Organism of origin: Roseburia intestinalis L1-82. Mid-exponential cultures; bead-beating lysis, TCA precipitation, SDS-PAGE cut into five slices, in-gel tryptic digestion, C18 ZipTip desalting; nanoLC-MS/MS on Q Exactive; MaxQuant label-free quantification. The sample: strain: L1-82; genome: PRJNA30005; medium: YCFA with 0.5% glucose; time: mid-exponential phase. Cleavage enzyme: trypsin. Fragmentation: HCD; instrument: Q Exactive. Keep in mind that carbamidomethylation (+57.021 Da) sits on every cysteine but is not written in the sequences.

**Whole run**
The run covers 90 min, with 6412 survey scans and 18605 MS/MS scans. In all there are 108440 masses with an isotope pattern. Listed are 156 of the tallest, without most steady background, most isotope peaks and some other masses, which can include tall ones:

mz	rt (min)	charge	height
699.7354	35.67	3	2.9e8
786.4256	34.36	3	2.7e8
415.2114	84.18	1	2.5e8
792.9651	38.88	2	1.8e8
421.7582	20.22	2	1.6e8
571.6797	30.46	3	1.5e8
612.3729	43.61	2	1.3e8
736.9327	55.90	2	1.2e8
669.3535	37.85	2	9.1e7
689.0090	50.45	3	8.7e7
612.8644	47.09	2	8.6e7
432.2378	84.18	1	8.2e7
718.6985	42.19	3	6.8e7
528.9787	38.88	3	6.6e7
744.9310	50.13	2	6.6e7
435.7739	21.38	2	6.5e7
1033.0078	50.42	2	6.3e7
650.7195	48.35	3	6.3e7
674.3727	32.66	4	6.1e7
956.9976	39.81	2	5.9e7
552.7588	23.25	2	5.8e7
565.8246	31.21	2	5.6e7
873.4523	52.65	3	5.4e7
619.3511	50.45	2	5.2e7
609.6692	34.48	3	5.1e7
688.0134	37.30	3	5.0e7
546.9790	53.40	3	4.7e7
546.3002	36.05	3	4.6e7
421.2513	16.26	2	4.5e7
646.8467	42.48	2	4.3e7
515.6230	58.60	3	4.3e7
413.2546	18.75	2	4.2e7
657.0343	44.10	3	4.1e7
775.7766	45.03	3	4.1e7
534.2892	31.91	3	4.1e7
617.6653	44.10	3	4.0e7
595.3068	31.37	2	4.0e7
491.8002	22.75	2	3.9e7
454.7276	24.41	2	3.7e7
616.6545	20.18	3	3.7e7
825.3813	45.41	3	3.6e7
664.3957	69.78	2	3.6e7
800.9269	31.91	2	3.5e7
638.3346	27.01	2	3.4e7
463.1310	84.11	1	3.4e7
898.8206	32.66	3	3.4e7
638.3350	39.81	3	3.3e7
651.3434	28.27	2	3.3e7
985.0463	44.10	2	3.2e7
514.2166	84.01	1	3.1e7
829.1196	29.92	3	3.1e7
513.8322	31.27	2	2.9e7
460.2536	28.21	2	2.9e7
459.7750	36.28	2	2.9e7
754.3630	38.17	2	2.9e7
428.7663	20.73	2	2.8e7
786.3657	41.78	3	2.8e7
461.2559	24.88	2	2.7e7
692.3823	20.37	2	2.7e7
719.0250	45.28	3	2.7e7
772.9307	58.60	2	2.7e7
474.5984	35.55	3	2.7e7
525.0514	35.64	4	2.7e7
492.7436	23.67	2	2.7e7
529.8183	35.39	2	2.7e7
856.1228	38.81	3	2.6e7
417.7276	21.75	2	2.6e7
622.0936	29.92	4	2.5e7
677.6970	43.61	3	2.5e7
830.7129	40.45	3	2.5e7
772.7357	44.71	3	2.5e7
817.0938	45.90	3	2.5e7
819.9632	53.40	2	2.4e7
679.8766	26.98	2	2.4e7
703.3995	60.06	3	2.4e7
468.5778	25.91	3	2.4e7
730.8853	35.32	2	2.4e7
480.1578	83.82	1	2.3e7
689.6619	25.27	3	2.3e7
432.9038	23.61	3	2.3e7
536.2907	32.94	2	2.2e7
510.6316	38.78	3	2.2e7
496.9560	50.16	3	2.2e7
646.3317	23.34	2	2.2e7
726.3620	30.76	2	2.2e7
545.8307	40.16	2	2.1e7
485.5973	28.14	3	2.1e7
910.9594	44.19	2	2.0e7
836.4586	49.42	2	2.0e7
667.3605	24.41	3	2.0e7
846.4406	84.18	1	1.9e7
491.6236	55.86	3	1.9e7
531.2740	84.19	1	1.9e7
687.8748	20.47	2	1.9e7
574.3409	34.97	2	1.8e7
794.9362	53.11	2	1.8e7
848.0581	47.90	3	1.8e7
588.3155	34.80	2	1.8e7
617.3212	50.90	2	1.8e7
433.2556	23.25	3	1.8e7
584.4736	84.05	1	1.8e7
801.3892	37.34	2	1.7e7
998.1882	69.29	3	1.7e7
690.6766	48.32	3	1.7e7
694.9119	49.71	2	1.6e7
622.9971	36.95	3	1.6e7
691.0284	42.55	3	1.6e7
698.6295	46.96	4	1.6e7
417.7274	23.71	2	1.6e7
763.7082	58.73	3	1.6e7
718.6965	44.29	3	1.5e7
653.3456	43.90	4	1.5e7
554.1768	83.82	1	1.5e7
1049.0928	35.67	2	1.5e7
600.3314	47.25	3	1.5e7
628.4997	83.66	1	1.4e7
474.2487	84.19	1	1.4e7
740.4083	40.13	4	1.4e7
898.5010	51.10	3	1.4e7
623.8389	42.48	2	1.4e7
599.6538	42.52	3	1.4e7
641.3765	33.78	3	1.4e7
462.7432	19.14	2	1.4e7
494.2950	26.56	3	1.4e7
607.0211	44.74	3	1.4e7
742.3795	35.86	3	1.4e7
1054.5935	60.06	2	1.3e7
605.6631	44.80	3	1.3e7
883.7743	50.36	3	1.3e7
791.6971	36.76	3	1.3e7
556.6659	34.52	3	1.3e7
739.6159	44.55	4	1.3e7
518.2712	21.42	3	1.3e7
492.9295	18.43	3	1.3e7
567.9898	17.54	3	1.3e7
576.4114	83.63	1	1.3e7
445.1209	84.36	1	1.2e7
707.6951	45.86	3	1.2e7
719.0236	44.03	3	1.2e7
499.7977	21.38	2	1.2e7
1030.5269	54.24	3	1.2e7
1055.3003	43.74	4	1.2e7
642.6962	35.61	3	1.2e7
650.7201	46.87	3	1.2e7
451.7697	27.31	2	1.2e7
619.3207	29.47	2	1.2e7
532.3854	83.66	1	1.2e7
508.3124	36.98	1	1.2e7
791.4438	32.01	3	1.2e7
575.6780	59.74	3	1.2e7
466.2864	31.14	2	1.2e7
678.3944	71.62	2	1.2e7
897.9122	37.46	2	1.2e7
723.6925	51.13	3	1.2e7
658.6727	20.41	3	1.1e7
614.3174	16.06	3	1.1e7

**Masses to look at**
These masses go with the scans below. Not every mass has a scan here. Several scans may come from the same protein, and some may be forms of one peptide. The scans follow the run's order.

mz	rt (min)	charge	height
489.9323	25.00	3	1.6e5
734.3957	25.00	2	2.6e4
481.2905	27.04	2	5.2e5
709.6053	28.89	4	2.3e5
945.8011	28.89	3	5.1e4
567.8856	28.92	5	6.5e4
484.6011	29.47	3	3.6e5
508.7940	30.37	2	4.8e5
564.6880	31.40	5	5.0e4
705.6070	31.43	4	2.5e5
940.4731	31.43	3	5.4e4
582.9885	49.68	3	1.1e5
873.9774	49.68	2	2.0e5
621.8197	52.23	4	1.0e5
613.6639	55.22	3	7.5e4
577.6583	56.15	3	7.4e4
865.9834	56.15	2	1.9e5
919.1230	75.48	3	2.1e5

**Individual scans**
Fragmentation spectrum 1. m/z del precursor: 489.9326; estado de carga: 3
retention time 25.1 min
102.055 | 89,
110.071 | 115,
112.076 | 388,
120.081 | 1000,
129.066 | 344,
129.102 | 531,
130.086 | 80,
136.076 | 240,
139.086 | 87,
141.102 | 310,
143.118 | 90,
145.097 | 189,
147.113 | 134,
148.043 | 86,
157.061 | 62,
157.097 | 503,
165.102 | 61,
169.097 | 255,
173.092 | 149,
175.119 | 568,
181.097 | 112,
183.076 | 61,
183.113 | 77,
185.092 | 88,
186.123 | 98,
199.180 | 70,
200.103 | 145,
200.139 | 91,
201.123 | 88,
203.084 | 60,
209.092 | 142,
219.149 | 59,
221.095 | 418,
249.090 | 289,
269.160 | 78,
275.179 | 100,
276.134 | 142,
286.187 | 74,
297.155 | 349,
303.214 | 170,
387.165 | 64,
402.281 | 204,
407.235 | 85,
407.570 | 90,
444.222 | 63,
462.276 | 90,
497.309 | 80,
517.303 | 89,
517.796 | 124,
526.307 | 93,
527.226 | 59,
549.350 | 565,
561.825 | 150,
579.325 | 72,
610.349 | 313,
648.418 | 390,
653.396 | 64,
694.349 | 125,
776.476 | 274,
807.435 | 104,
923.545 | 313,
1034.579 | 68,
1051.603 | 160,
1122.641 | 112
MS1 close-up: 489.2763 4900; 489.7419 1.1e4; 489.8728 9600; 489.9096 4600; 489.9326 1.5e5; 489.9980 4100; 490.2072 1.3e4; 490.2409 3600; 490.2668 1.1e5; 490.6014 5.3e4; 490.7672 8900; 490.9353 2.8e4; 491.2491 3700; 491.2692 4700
Likeliest peptide: M[Oxidation]TPAQFQVFVKR, probability 99%
Annotation:
m/z 120.081: imm(F)
m/z 141.102: internal-PA-CO
m/z 169.097: internal-PA
m/z 175.119: y1
m/z 185.092: b2-CH4SO
m/z 200.103: internal-AQ
m/z 221.095: a2
m/z 249.090: b2
m/z 275.179: y4²⁺
m/z 276.134: internal-QF
m/z 286.187: y2-NH3
m/z 297.155: internal-PAQ
m/z 303.214: y2
m/z 402.281: y3
m/z 407.235: y10³⁺
m/z 407.570: y10³⁺ isotope
m/z 444.222: internal-PAQF
m/z 462.276: y7²⁺
m/z 517.796: y8-NH3²⁺
m/z 526.307: y8²⁺
m/z 527.226: b5-H2O
m/z 549.350: y4
m/z 561.825: y9²⁺
m/z 610.349: y10²⁺
m/z 648.418: y5
m/z 776.476: y6
m/z 923.545: y7
m/z 1034.579: y8-NH3
m/z 1051.603: y8
m/z 1122.641: y9

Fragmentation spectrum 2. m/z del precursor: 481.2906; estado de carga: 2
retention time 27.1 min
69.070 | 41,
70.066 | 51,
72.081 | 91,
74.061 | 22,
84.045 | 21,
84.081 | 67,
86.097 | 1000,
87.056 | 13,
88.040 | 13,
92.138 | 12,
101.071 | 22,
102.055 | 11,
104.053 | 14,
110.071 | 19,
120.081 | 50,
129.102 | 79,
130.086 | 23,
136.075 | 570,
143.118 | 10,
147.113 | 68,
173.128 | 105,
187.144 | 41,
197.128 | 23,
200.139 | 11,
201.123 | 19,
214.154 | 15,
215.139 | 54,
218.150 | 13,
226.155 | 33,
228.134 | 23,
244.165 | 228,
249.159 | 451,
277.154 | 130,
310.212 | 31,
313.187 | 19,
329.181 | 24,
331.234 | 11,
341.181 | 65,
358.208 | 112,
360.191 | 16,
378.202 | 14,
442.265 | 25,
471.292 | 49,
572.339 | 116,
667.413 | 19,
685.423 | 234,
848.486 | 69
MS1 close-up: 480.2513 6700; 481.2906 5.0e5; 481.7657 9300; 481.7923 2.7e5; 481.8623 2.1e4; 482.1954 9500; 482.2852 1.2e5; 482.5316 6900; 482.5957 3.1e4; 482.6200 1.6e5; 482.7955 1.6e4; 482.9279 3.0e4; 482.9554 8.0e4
Likeliest peptide: IYLTINPK, probability 99%
Annotation:
m/z 70.066: imm(P)
m/z 74.061: imm(T)
m/z 84.081: imm(K-NH3)
m/z 86.097: imm(L/I)
m/z 87.056: imm(N)
m/z 129.102: y1-H2O
m/z 130.086: y1-NH3
m/z 136.075: imm(Y)
m/z 147.113: y1
m/z 187.144: internal-LT-CO
m/z 197.128: internal-LT-H2O
m/z 200.139: internal-IN-CO
m/z 215.139: internal-LT
m/z 226.155: y2-H2O
m/z 228.134: internal-IN
m/z 244.165: y2
m/z 249.159: a2
m/z 277.154: b2
m/z 329.181: internal-TIN
m/z 341.181: y3-NH3
m/z 358.208: y3
m/z 360.191: internal-YLT-H2O
m/z 378.202: internal-YLT
m/z 442.265: internal-LTIN
m/z 471.292: y4
m/z 572.339: y5
m/z 667.413: y6-H2O
m/z 685.423: y6
m/z 848.486: y7

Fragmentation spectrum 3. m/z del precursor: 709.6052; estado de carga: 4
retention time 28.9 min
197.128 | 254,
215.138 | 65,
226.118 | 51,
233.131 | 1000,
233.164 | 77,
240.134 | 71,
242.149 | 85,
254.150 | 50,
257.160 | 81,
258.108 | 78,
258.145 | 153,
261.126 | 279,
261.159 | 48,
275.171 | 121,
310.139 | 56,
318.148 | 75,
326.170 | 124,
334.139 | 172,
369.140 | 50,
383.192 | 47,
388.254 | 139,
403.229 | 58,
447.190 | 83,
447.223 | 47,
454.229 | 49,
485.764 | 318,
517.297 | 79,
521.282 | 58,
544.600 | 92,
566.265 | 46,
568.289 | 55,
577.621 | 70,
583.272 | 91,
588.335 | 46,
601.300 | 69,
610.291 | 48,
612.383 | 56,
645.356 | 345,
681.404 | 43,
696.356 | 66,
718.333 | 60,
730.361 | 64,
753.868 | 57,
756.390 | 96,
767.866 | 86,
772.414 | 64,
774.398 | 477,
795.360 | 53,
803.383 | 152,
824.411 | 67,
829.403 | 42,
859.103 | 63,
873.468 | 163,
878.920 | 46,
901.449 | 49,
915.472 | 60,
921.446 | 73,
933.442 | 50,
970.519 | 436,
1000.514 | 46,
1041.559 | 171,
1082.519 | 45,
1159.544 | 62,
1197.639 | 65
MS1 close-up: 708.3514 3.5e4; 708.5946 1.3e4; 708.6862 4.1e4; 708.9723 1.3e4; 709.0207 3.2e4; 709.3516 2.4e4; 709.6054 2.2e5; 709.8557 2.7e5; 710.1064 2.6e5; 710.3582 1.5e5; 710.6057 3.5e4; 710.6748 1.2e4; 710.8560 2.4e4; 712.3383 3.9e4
Likeliest peptide: M[Oxidation]LGEFLEDGKHIDHGVAPVEGAELQK, probability 99%
Annotation:
m/z 197.128: b2-CH4SO
m/z 233.131: a2
m/z 233.164: internal-FL-CO
m/z 242.149: internal-LQ
m/z 254.150: b3-CH4SO
m/z 257.160: y2-H2O
m/z 258.108: internal-EGA
m/z 258.145: y2-NH3
m/z 261.126: b2
m/z 261.159: internal-FL
m/z 275.171: y2
m/z 318.148: b3
m/z 326.170: internal-PVE
m/z 334.139: internal-GEF
m/z 383.192: b4-CH4SO
m/z 388.254: y3
m/z 447.190: b4
m/z 447.223: internal-LGEF
m/z 454.229: internal-PVEGA
m/z 485.764: y9²⁺
m/z 517.297: y4
m/z 521.282: y10²⁺
m/z 583.272: internal-PVEGAE
m/z 588.335: y5
m/z 645.356: y6
m/z 756.390: y7-H2O
m/z 774.398: y7
m/z 859.103: y24³⁺
m/z 873.468: y8
m/z 933.442: b17²⁺
m/z 970.519: y9
m/z 1000.514: y19²⁺
m/z 1041.559: y10
m/z 1197.639: y12

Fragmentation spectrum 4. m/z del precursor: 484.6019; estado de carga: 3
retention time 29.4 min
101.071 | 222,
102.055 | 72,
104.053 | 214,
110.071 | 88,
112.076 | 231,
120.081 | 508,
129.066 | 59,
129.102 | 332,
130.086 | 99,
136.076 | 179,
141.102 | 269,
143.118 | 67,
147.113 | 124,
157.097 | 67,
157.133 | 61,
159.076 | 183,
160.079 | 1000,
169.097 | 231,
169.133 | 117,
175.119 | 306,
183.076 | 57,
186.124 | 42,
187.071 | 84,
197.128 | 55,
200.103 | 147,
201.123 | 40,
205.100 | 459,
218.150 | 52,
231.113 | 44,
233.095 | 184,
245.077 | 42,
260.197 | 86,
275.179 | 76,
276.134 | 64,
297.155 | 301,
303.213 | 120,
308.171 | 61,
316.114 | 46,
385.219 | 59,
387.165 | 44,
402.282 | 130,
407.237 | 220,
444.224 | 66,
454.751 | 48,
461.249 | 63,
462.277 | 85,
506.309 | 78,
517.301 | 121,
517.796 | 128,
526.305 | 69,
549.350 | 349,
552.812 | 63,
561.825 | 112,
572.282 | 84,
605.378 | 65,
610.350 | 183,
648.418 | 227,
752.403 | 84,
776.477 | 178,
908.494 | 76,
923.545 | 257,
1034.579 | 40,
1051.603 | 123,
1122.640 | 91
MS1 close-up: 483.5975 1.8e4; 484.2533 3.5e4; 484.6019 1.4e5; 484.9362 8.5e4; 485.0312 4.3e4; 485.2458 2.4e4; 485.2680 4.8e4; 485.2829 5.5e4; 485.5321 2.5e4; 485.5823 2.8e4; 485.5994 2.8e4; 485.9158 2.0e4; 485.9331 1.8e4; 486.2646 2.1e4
Relative to scan 1, this peptide measures about 15.99 Da lighter. Shared peaks include scan 1's y7, y7²⁺, y8, y8²⁺, y9, y9²⁺, y10²⁺ and y10³⁺. Moved by the same mass: that scan's b2 to 233.095.
Likeliest peptide: MTPAQFQVFVKR, probability 99%
Annotation:
m/z 101.071: imm(Q)
m/z 104.053: imm(M)
m/z 120.081: imm(F)
m/z 141.102: internal-PA-CO
m/z 169.097: internal-PA
m/z 175.119: y1
m/z 200.103: internal-AQ
m/z 205.100: a2
m/z 233.095: b2
m/z 275.179: y4²⁺
m/z 276.134: internal-QF
m/z 297.155: internal-PAQ
m/z 303.213: y2
m/z 402.282: y3
m/z 407.237: y10³⁺
m/z 444.224: internal-PAQF
m/z 462.277: y7²⁺
m/z 517.796: y8-NH3²⁺
m/z 526.305: y8²⁺
m/z 549.350: y4
m/z 561.825: y9²⁺
m/z 572.282: internal-PAQFQ
m/z 610.350: y10²⁺
m/z 648.418: y5
m/z 776.477: y6
m/z 923.545: y7
m/z 1034.579: y8-NH3
m/z 1051.603: y8
m/z 1122.640: y9

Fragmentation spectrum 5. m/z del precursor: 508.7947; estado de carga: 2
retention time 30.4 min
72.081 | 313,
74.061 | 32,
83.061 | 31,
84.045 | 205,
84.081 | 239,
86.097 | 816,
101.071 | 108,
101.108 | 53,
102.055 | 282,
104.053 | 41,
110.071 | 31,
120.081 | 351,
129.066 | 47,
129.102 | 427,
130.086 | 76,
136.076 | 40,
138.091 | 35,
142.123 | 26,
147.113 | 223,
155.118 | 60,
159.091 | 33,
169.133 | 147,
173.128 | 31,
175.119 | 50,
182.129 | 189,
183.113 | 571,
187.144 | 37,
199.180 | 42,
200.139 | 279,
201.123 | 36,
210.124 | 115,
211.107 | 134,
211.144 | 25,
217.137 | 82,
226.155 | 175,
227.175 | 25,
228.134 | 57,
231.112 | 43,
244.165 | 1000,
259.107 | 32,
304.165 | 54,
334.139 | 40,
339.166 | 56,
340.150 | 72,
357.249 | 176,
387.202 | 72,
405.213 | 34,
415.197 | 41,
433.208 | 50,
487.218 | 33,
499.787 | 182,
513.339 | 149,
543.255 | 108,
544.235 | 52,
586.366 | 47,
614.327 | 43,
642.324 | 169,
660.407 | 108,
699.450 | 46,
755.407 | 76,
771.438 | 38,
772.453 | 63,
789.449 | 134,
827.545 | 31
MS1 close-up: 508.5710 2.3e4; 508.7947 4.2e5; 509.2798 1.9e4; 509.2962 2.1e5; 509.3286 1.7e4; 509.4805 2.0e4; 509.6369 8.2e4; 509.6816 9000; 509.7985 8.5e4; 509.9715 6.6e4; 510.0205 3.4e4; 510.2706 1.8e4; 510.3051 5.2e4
Likeliest peptide: QVEFGVLPK, probability 99%
Annotation:
m/z 72.081: imm(V)
m/z 84.045: imm(E-H2O)
m/z 84.081: imm(K-NH3)
m/z 86.097: imm(L/I)
m/z 101.071: a1
m/z 101.108: imm(K)
m/z 102.055: imm(E)
m/z 120.081: imm(F)
m/z 129.102: y1-H2O
m/z 130.086: y1-NH3
m/z 147.113: y1
m/z 200.139: a2
m/z 210.124: b2-H2O
m/z 211.107: b2-NH3
m/z 211.144: internal-LP
m/z 226.155: y2-H2O
m/z 228.134: b2
m/z 244.165: y2
m/z 304.165: internal-FGV
m/z 334.139: internal-EFG
m/z 339.166: b3-H2O
m/z 340.150: b3-NH3
m/z 357.249: y3
m/z 433.208: internal-VEFG
m/z 487.218: b4-NH3
m/z 499.787: prec-H2O²⁺
m/z 513.339: y5
m/z 543.255: b5-H2O
m/z 544.235: b5-NH3
m/z 642.324: b6-H2O
m/z 660.407: y6
m/z 755.407: b7-H2O
m/z 771.438: y7-H2O
m/z 789.449: y7

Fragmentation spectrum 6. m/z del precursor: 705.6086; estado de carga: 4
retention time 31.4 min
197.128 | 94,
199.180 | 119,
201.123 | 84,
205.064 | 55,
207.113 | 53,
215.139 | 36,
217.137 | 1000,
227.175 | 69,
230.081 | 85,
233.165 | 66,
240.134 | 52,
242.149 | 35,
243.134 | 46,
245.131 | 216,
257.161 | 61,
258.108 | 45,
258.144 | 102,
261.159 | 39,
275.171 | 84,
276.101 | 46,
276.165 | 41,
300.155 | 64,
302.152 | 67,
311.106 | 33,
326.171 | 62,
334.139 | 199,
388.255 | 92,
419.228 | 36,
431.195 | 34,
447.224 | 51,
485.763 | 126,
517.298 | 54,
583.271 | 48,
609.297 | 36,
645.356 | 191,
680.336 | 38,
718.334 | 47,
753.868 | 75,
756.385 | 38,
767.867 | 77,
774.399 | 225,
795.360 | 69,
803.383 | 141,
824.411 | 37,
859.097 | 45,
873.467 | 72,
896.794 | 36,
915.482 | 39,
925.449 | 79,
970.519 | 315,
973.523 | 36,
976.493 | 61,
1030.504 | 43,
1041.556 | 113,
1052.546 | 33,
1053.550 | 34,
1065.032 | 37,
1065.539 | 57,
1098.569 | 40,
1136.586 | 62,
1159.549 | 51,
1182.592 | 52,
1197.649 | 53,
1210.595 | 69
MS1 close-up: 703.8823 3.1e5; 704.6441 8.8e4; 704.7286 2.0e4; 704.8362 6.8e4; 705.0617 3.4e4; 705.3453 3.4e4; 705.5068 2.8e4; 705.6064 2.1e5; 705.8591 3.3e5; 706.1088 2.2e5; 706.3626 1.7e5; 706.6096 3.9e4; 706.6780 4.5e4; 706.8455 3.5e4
Compared with scan 3, this peptide measures about 15.99 Da lighter. Recurring here: scan 3's y6, y7, y8, y9, y9²⁺, y10, y12 and y24³⁺. Moved by the same mass, divided by the ion's charge: scan 3's b3 to 302.152, b4 to 431.195, b17²⁺ to 925.449.
Likeliest peptide: MLGEFLEDGKHIDHGVAPVEGAELQK, probability 99%
Annotation:
m/z 197.128: internal-PV
m/z 215.139: internal-LE-CO
m/z 217.137: a2
m/z 233.165: internal-FL-CO
m/z 242.149: internal-LQ
m/z 243.134: internal-LE
m/z 245.131: b2
m/z 257.161: y2-H2O
m/z 258.108: internal-EGA
m/z 258.144: y2-NH3
m/z 261.159: internal-FL
m/z 275.171: y2
m/z 300.155: internal-LGE
m/z 302.152: b3
m/z 326.171: internal-PVE
m/z 334.139: internal-GEF
m/z 388.255: y3
m/z 431.195: b4
m/z 447.224: internal-LGEF
m/z 485.763: y9²⁺
m/z 517.298: y4
m/z 583.271: internal-PVEGAE
m/z 645.356: y6
m/z 756.385: y7-H2O
m/z 774.399: y7
m/z 859.097: y24³⁺
m/z 873.467: y8
m/z 896.794: y25³⁺
m/z 925.449: b17²⁺
m/z 970.519: y9
m/z 1041.556: y10
m/z 1065.032: y20²⁺
m/z 1065.539: y20²⁺ isotope
m/z 1197.649: y12

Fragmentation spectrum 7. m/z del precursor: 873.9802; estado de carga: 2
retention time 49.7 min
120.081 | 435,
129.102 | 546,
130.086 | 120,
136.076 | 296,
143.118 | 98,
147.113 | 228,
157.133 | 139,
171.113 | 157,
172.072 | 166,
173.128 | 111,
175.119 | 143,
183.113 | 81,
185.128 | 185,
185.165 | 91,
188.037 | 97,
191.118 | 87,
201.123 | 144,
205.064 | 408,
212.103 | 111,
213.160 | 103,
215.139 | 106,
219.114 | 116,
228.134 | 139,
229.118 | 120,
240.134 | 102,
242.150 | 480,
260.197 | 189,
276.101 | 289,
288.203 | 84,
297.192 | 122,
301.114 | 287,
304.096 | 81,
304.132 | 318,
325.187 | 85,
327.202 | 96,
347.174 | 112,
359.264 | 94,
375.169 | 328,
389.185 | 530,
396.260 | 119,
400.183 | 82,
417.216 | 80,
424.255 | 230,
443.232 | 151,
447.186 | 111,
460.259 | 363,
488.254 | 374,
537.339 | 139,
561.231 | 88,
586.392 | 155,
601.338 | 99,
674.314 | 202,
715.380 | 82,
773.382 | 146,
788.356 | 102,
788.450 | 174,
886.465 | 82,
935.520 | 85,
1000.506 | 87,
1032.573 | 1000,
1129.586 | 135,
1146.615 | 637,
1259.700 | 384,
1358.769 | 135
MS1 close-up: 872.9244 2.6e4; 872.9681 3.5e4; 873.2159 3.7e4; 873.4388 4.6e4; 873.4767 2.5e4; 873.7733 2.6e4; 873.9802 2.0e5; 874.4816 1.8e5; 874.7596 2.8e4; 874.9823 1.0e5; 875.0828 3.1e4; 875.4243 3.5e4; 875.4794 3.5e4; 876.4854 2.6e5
Likeliest peptide: LAGM[Oxidation]VINPFSDNLVLK, probability 99%
Annotation:
m/z 120.081: imm(F)
m/z 129.102: y1-H2O
m/z 130.086: y1-NH3
m/z 147.113: y1
m/z 157.133: a2
m/z 185.128: b2
m/z 185.165: internal-VI-CO
m/z 205.064: internal-GM[Oxidation]
m/z 212.103: internal-NP
m/z 213.160: internal-VI
m/z 228.134: internal-IN
m/z 242.150: b3
m/z 260.197: y2
m/z 276.101: internal-AGM[Oxidation]
m/z 304.132: internal-GM[Oxidation]V
m/z 325.187: b4-CH4SO
m/z 327.202: internal-VIN
m/z 359.264: y3
m/z 375.169: internal-AGM[Oxidation]V
m/z 389.185: b4
m/z 417.216: internal-GM[Oxidation]VI
m/z 424.255: b5-CH4SO
m/z 447.186: internal-PFSD
m/z 460.259: a5
m/z 488.254: b5
m/z 537.339: b6-CH4SO
m/z 561.231: internal-PFSDN
m/z 586.392: y5
m/z 601.338: b6
m/z 674.314: internal-PFSDNL
m/z 715.380: b7
m/z 788.450: y7
m/z 935.520: y8
m/z 1032.573: y9
m/z 1129.586: y10-NH3
m/z 1146.615: y10
m/z 1259.700: y11
m/z 1358.769: y12

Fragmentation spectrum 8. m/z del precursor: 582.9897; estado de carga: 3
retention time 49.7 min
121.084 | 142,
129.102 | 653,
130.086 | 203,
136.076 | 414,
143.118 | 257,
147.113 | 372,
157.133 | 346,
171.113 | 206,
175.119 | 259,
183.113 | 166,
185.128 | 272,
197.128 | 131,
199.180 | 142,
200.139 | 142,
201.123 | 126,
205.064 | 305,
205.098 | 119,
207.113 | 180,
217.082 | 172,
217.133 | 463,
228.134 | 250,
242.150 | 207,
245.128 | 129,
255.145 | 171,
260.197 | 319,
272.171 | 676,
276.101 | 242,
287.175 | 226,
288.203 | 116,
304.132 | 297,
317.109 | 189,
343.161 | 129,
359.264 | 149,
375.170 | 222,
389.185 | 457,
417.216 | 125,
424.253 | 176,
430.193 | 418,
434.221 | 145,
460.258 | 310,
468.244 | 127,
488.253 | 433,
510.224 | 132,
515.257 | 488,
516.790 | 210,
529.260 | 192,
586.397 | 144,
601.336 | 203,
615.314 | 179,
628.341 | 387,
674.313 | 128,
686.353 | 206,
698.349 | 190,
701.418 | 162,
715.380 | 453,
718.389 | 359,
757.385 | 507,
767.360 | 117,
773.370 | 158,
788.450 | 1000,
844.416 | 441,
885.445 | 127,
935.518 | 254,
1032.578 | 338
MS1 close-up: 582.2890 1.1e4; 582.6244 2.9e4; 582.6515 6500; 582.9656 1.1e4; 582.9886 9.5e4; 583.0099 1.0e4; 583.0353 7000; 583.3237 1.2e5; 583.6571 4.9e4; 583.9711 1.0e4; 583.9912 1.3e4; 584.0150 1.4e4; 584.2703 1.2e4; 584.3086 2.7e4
The same neutral mass as scan 7, at another charge and at about the same time. Recurring here: that scan's b7, y1, y2, y3, y5, y7, y8 and y9.
Likeliest peptide: LAGM[Oxidation]VINPFSDNLVLK, probability 99%
Annotation:
m/z 129.102: y1-H2O
m/z 130.086: y1-NH3
m/z 147.113: y1
m/z 157.133: a2
m/z 185.128: b2
m/z 242.150: b3
m/z 260.197: y2
m/z 276.101: internal-AGM[Oxidation]
m/z 304.132: internal-GM[Oxidation]V
m/z 317.109: internal-SDN
m/z 343.161: internal-DNL
m/z 359.264: y3
m/z 375.170: internal-AGM[Oxidation]V
m/z 389.185: b4
m/z 417.216: internal-GM[Oxidation]VI
m/z 424.253: b5-CH4SO
m/z 430.193: internal-SDNL
m/z 460.258: a5
m/z 488.253: b5
m/z 516.790: y9²⁺
m/z 586.397: y5
m/z 601.336: b6
m/z 674.313: internal-PFSDNL
m/z 698.349: b7-NH3
m/z 701.418: y6
m/z 715.380: b7
m/z 788.450: y7
m/z 935.518: y8
m/z 1032.578: y9

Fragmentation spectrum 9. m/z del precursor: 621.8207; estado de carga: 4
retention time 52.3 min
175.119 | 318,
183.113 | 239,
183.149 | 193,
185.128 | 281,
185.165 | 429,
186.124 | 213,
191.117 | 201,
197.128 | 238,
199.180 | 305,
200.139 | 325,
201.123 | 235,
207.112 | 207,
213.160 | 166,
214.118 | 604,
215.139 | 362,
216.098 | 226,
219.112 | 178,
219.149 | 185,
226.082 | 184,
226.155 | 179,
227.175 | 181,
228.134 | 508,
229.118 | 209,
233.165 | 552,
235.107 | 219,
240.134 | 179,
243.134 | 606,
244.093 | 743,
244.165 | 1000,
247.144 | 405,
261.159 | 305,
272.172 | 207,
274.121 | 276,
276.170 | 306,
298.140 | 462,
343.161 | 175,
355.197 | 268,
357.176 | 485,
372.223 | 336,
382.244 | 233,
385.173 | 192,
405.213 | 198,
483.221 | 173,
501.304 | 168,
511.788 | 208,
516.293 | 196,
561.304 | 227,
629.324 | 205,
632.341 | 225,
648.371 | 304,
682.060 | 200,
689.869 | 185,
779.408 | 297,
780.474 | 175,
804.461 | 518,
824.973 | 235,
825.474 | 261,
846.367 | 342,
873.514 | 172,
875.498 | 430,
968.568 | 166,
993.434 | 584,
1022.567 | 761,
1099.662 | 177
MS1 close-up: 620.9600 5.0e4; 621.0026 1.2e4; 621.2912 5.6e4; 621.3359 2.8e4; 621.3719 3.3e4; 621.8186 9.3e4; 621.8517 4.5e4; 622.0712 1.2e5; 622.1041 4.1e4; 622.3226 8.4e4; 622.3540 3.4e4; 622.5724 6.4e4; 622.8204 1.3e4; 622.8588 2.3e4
Likeliest peptide: LCDEKEAFINEIFAGVFKEPK, probability 99%
Annotation:
m/z 226.155: y2-H2O
m/z 228.134: internal-AGV
m/z 244.165: y2
m/z 274.121: b2
m/z 355.197: y3-H2O
m/z 357.176: internal-INE
m/z 405.213: internal-FKE
m/z 501.304: y4
m/z 511.788: y9²⁺
m/z 648.371: y5
m/z 689.869: y12²⁺
m/z 804.461: y7
m/z 846.367: b7
m/z 875.498: y8
m/z 993.434: b8
m/z 1022.567: y9

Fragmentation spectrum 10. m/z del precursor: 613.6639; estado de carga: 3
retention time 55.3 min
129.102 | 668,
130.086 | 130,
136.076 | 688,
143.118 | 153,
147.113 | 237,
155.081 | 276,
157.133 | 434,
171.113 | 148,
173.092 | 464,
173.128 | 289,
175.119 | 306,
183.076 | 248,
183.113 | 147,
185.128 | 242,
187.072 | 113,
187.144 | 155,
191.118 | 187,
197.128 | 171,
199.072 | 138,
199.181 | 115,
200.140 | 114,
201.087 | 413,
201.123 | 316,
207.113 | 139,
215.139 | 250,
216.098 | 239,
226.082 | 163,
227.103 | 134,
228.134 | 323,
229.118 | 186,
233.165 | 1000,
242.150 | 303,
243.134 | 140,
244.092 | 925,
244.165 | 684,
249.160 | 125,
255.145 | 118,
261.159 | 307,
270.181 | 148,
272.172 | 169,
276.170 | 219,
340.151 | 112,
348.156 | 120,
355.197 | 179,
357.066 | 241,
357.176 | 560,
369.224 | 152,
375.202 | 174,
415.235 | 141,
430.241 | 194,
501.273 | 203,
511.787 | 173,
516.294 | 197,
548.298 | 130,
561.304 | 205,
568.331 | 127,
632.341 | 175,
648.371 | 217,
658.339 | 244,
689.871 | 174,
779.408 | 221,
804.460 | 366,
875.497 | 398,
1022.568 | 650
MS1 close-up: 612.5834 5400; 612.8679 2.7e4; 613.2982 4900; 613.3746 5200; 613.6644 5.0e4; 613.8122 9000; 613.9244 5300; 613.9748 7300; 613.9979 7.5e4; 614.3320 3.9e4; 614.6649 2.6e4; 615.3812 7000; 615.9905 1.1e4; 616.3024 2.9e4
Compared with scan 9, this peptide measures about 645.28 Da lighter. The peaks in common include that scan's y2, y5, y7, y8, y9, y9²⁺ and y12²⁺. Shifted by that mass: scan 9's b7 to 201.087 (b2 here), b8 to 348.156 (b3 here).
Likeliest peptide: EAFINEIFAGVFKEPK, probability 99%
Annotation:
m/z 129.102: y1-H2O
m/z 130.086: y1-NH3
m/z 147.113: y1
m/z 173.092: a2
m/z 183.076: b2-H2O
m/z 201.087: b2
m/z 228.134: internal-AGV
m/z 242.150: y4-H2O²⁺
m/z 244.165: y2
m/z 348.156: b3
m/z 355.197: y3-H2O
m/z 357.176: internal-INE
m/z 375.202: internal-FIN
m/z 511.787: y9²⁺
m/z 568.331: y10²⁺
m/z 648.371: y5
m/z 689.871: y12²⁺
m/z 804.460: y7
m/z 875.497: y8
m/z 1022.568: y9

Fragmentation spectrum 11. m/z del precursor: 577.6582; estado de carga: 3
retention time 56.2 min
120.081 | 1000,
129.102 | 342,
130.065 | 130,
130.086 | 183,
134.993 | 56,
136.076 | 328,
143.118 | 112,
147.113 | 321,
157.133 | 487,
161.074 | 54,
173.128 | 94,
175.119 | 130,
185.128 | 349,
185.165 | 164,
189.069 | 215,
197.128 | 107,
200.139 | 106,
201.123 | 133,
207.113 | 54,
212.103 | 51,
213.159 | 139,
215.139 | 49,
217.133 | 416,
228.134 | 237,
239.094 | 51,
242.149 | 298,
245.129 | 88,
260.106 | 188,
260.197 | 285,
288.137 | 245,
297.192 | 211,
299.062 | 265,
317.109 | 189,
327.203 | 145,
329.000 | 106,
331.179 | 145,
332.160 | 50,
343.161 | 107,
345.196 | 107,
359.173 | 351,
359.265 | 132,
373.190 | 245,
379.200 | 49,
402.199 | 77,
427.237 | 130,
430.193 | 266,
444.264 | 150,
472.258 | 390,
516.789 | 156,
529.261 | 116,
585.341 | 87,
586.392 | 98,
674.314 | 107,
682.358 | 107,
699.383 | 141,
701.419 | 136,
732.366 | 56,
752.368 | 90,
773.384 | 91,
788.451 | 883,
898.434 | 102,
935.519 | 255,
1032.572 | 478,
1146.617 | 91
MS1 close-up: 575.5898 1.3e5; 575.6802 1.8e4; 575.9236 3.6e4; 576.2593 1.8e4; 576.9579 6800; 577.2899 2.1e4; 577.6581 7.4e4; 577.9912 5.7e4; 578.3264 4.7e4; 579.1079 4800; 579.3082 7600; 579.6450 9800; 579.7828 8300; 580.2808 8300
Compared with scan 7, the neutral mass is about 15.99 Da lighter. The peaks in common include that scan's y1, y2, y3, y5, y7, y8, y9 and y10. Moved by the same mass: that scan's b4 to 373.190, b5 to 472.258, b6 to 585.341, b7 to 699.383.
Likeliest peptide: LAGMVINPFSDNLVLK, probability 99%
Annotation:
m/z 120.081: imm(F)
m/z 129.102: y1-H2O
m/z 130.086: y1-NH3
m/z 147.113: y1
m/z 157.133: a2
m/z 161.074: internal-GM-CO
m/z 185.128: b2
m/z 185.165: internal-VI-CO
m/z 189.069: internal-GM
m/z 200.139: internal-IN-CO
m/z 212.103: internal-NP
m/z 213.159: internal-VI
m/z 217.133: internal-PF-CO
m/z 228.134: internal-IN
m/z 242.149: b3
m/z 245.129: internal-PF
m/z 260.106: internal-AGM
m/z 260.197: y2
m/z 288.137: internal-GMV
m/z 317.109: internal-SDN
m/z 327.203: internal-VIN
m/z 332.160: internal-PFS
m/z 343.161: internal-DNL
m/z 345.196: a4
m/z 359.173: internal-NPF
m/z 359.265: y3
m/z 373.190: b4
m/z 430.193: internal-SDNL
m/z 444.264: a5
m/z 472.258: b5
m/z 516.789: y9²⁺
m/z 585.341: b6
m/z 586.392: y5
m/z 674.314: internal-PFSDNL
m/z 682.358: b7-NH3
m/z 699.383: b7
m/z 701.419: y6
m/z 788.451: y7
m/z 935.519: y8
m/z 1032.572: y9
m/z 1146.617: y10

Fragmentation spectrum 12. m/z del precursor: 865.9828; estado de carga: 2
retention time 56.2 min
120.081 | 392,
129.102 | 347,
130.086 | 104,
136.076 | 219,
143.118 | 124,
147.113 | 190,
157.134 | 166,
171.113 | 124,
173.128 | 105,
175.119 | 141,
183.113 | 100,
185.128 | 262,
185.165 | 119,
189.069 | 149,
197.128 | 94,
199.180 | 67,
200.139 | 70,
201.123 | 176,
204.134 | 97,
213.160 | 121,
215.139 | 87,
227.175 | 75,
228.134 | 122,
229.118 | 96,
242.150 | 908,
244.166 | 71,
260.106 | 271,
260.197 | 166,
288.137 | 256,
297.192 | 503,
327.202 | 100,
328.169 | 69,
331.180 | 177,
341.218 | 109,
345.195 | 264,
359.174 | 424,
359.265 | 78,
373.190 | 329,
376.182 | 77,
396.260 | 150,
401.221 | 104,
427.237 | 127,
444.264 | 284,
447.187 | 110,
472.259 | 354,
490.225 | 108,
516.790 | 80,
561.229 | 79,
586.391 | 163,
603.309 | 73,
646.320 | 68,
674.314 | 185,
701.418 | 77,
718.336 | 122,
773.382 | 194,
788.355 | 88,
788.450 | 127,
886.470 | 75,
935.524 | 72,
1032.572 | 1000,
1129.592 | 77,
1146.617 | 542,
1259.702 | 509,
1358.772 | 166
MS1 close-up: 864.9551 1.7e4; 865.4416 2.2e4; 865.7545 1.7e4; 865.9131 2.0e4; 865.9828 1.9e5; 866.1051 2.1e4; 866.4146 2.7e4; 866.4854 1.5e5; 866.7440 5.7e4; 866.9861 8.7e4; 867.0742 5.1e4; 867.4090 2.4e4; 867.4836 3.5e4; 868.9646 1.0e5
The same neutral mass as scan 11, at another charge and at about the same time. The peaks in common include that scan's y3, y5, y6, y7, y8, y9, y9²⁺ and y10.
Likeliest peptide: LAGMVINPFSDNLVLK, probability 99%
Annotation:
m/z 120.081: imm(F)
m/z 129.102: y1-H2O
m/z 130.086: y1-NH3
m/z 147.113: y1
m/z 157.134: a2
m/z 185.128: b2
m/z 185.165: internal-VI-CO
m/z 189.069: internal-GM
m/z 200.139: internal-IN-CO
m/z 213.160: internal-VI
m/z 228.134: internal-IN
m/z 242.150: b3
m/z 260.106: internal-AGM
m/z 260.197: y2
m/z 288.137: internal-GMV
m/z 327.202: internal-VIN
m/z 345.195: a4
m/z 359.174: internal-NPF
m/z 359.265: y3
m/z 373.190: b4
m/z 401.221: internal-GMVI
m/z 444.264: a5
m/z 447.187: internal-PFSD
m/z 472.259: b5
m/z 516.790: y9²⁺
m/z 561.229: internal-PFSDN
m/z 586.391: y5
m/z 674.314: internal-PFSDNL
m/z 701.418: y6
m/z 788.450: y7
m/z 935.524: y8
m/z 1032.572: y9
m/z 1129.592: y10-NH3
m/z 1146.617: y10
m/z 1259.702: y11
m/z 1358.772: y12

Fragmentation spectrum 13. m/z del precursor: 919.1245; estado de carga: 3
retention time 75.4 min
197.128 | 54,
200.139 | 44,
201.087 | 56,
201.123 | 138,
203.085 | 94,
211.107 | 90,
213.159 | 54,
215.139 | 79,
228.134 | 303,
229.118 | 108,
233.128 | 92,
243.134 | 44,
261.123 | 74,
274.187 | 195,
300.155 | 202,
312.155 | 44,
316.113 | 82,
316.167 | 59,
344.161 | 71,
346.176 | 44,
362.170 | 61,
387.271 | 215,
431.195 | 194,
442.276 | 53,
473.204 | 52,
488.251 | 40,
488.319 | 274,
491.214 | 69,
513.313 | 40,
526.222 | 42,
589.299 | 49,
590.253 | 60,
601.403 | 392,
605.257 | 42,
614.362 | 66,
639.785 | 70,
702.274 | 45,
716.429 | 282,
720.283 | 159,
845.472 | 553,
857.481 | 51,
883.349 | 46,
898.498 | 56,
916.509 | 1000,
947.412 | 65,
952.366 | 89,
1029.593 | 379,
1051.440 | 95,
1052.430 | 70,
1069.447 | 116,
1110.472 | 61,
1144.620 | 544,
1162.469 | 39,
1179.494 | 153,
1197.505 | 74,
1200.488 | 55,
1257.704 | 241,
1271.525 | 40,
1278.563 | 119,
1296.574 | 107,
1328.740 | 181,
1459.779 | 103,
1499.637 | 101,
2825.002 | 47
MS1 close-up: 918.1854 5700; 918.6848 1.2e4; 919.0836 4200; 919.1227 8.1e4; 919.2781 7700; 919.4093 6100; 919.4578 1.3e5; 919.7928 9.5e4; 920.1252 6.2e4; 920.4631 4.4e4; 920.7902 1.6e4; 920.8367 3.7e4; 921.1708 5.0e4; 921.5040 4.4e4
Likeliest peptide: LNPYTENDYSVMALDIAEDLTLVR, probability 99%
Annotation:
m/z 197.128: internal-LT-H2O
m/z 200.139: a2
m/z 201.087: internal-AE
m/z 201.123: internal-LD-CO
m/z 203.085: internal-MA
m/z 211.107: b2-NH3
m/z 213.159: internal-LV
m/z 215.139: internal-LT
m/z 228.134: b2
m/z 229.118: internal-LD
m/z 233.128: internal-PY-CO
m/z 261.123: internal-PY
m/z 274.187: y2
m/z 300.155: internal-ALD
m/z 316.113: internal-AED
m/z 316.167: internal-MAL
m/z 344.161: internal-PYT-H2O
m/z 362.170: internal-PYT
m/z 387.271: y3
m/z 431.195: internal-MALD
m/z 488.251: b4
m/z 488.319: y4
m/z 491.214: internal-PYTE
m/z 589.299: b5
m/z 601.403: y5
m/z 605.257: internal-PYTEN
m/z 716.429: y6
m/z 720.283: internal-PYTEND
m/z 845.472: y7
m/z 898.498: y8-H2O
m/z 916.509: y8
m/z 947.412: b8
m/z 1029.593: y9
m/z 1110.472: b9
m/z 1144.620: y10
m/z 1179.494: b10-H2O
m/z 1197.505: b10
m/z 1257.704: y11
m/z 1278.563: b11-H2O
m/z 1296.574: b11
m/z 1328.740: y12
m/z 1459.779: y13

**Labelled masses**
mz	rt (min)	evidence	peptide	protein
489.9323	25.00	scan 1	M[Oxidation]TPAQFQVFVKR	SseB protein N-terminal domain-containing protein (C7G8I3)
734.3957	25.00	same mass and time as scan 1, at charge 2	M[Oxidation]TPAQFQVFVKR	SseB protein N-terminal domain-containing protein (C7G8I3)
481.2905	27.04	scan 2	IYLTINPK	SseB protein N-terminal domain-containing protein (C7G8I3)
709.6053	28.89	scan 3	M[Oxidation]LGEFLEDGKHIDHGVAPVEGAELQK	SseB protein N-terminal domain-containing protein (C7G8I3)
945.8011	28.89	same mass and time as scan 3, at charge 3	M[Oxidation]LGEFLEDGKHIDHGVAPVEGAELQK	SseB protein N-terminal domain-containing protein (C7G8I3)
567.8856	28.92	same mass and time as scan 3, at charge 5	M[Oxidation]LGEFLEDGKHIDHGVAPVEGAELQK	SseB protein N-terminal domain-containing protein (C7G8I3)
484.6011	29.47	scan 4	MTPAQFQVFVKR	SseB protein N-terminal domain-containing protein (C7G8I3)
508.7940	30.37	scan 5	QVEFGVLPK	SseB protein N-terminal domain-containing protein (C7G8I3)
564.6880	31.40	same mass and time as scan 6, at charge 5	MLGEFLEDGKHIDHGVAPVEGAELQK	SseB protein N-terminal domain-containing protein (C7G8I3)
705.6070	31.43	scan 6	MLGEFLEDGKHIDHGVAPVEGAELQK	SseB protein N-terminal domain-containing protein (C7G8I3)
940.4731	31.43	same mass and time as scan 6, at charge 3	MLGEFLEDGKHIDHGVAPVEGAELQK	SseB protein N-terminal domain-containing protein (C7G8I3)
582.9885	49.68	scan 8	LAGM[Oxidation]VINPFSDNLVLK	SseB protein N-terminal domain-containing protein (C7G8I3)
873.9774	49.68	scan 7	LAGM[Oxidation]VINPFSDNLVLK	SseB protein N-terminal domain-containing protein (C7G8I3)
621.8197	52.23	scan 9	LCDEKEAFINEIFAGVFKEPK	SseB protein N-terminal domain-containing protein (C7G8I3)
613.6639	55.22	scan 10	EAFINEIFAGVFKEPK	SseB protein N-terminal domain-containing protein (C7G8I3)
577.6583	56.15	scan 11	LAGMVINPFSDNLVLK	SseB protein N-terminal domain-containing protein (C7G8I3)
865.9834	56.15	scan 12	LAGMVINPFSDNLVLK	SseB protein N-terminal domain-containing protein (C7G8I3)
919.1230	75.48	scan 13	LNPYTENDYSVMALDIAEDLTLVR	SseB protein N-terminal domain-containing protein (C7G8I3)

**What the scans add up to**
- Scans 1, 2, 3, 4, 5, 6, 7, 8, 9, 10, 11, 12 and 13: 8 peptides of SseB protein N-terminal domain-containing protein (RIL182_03426, C7G8I3). These scans cover residues 105-120, 146-166, 179-223, 239-246 and 265-290 of its 304 residues.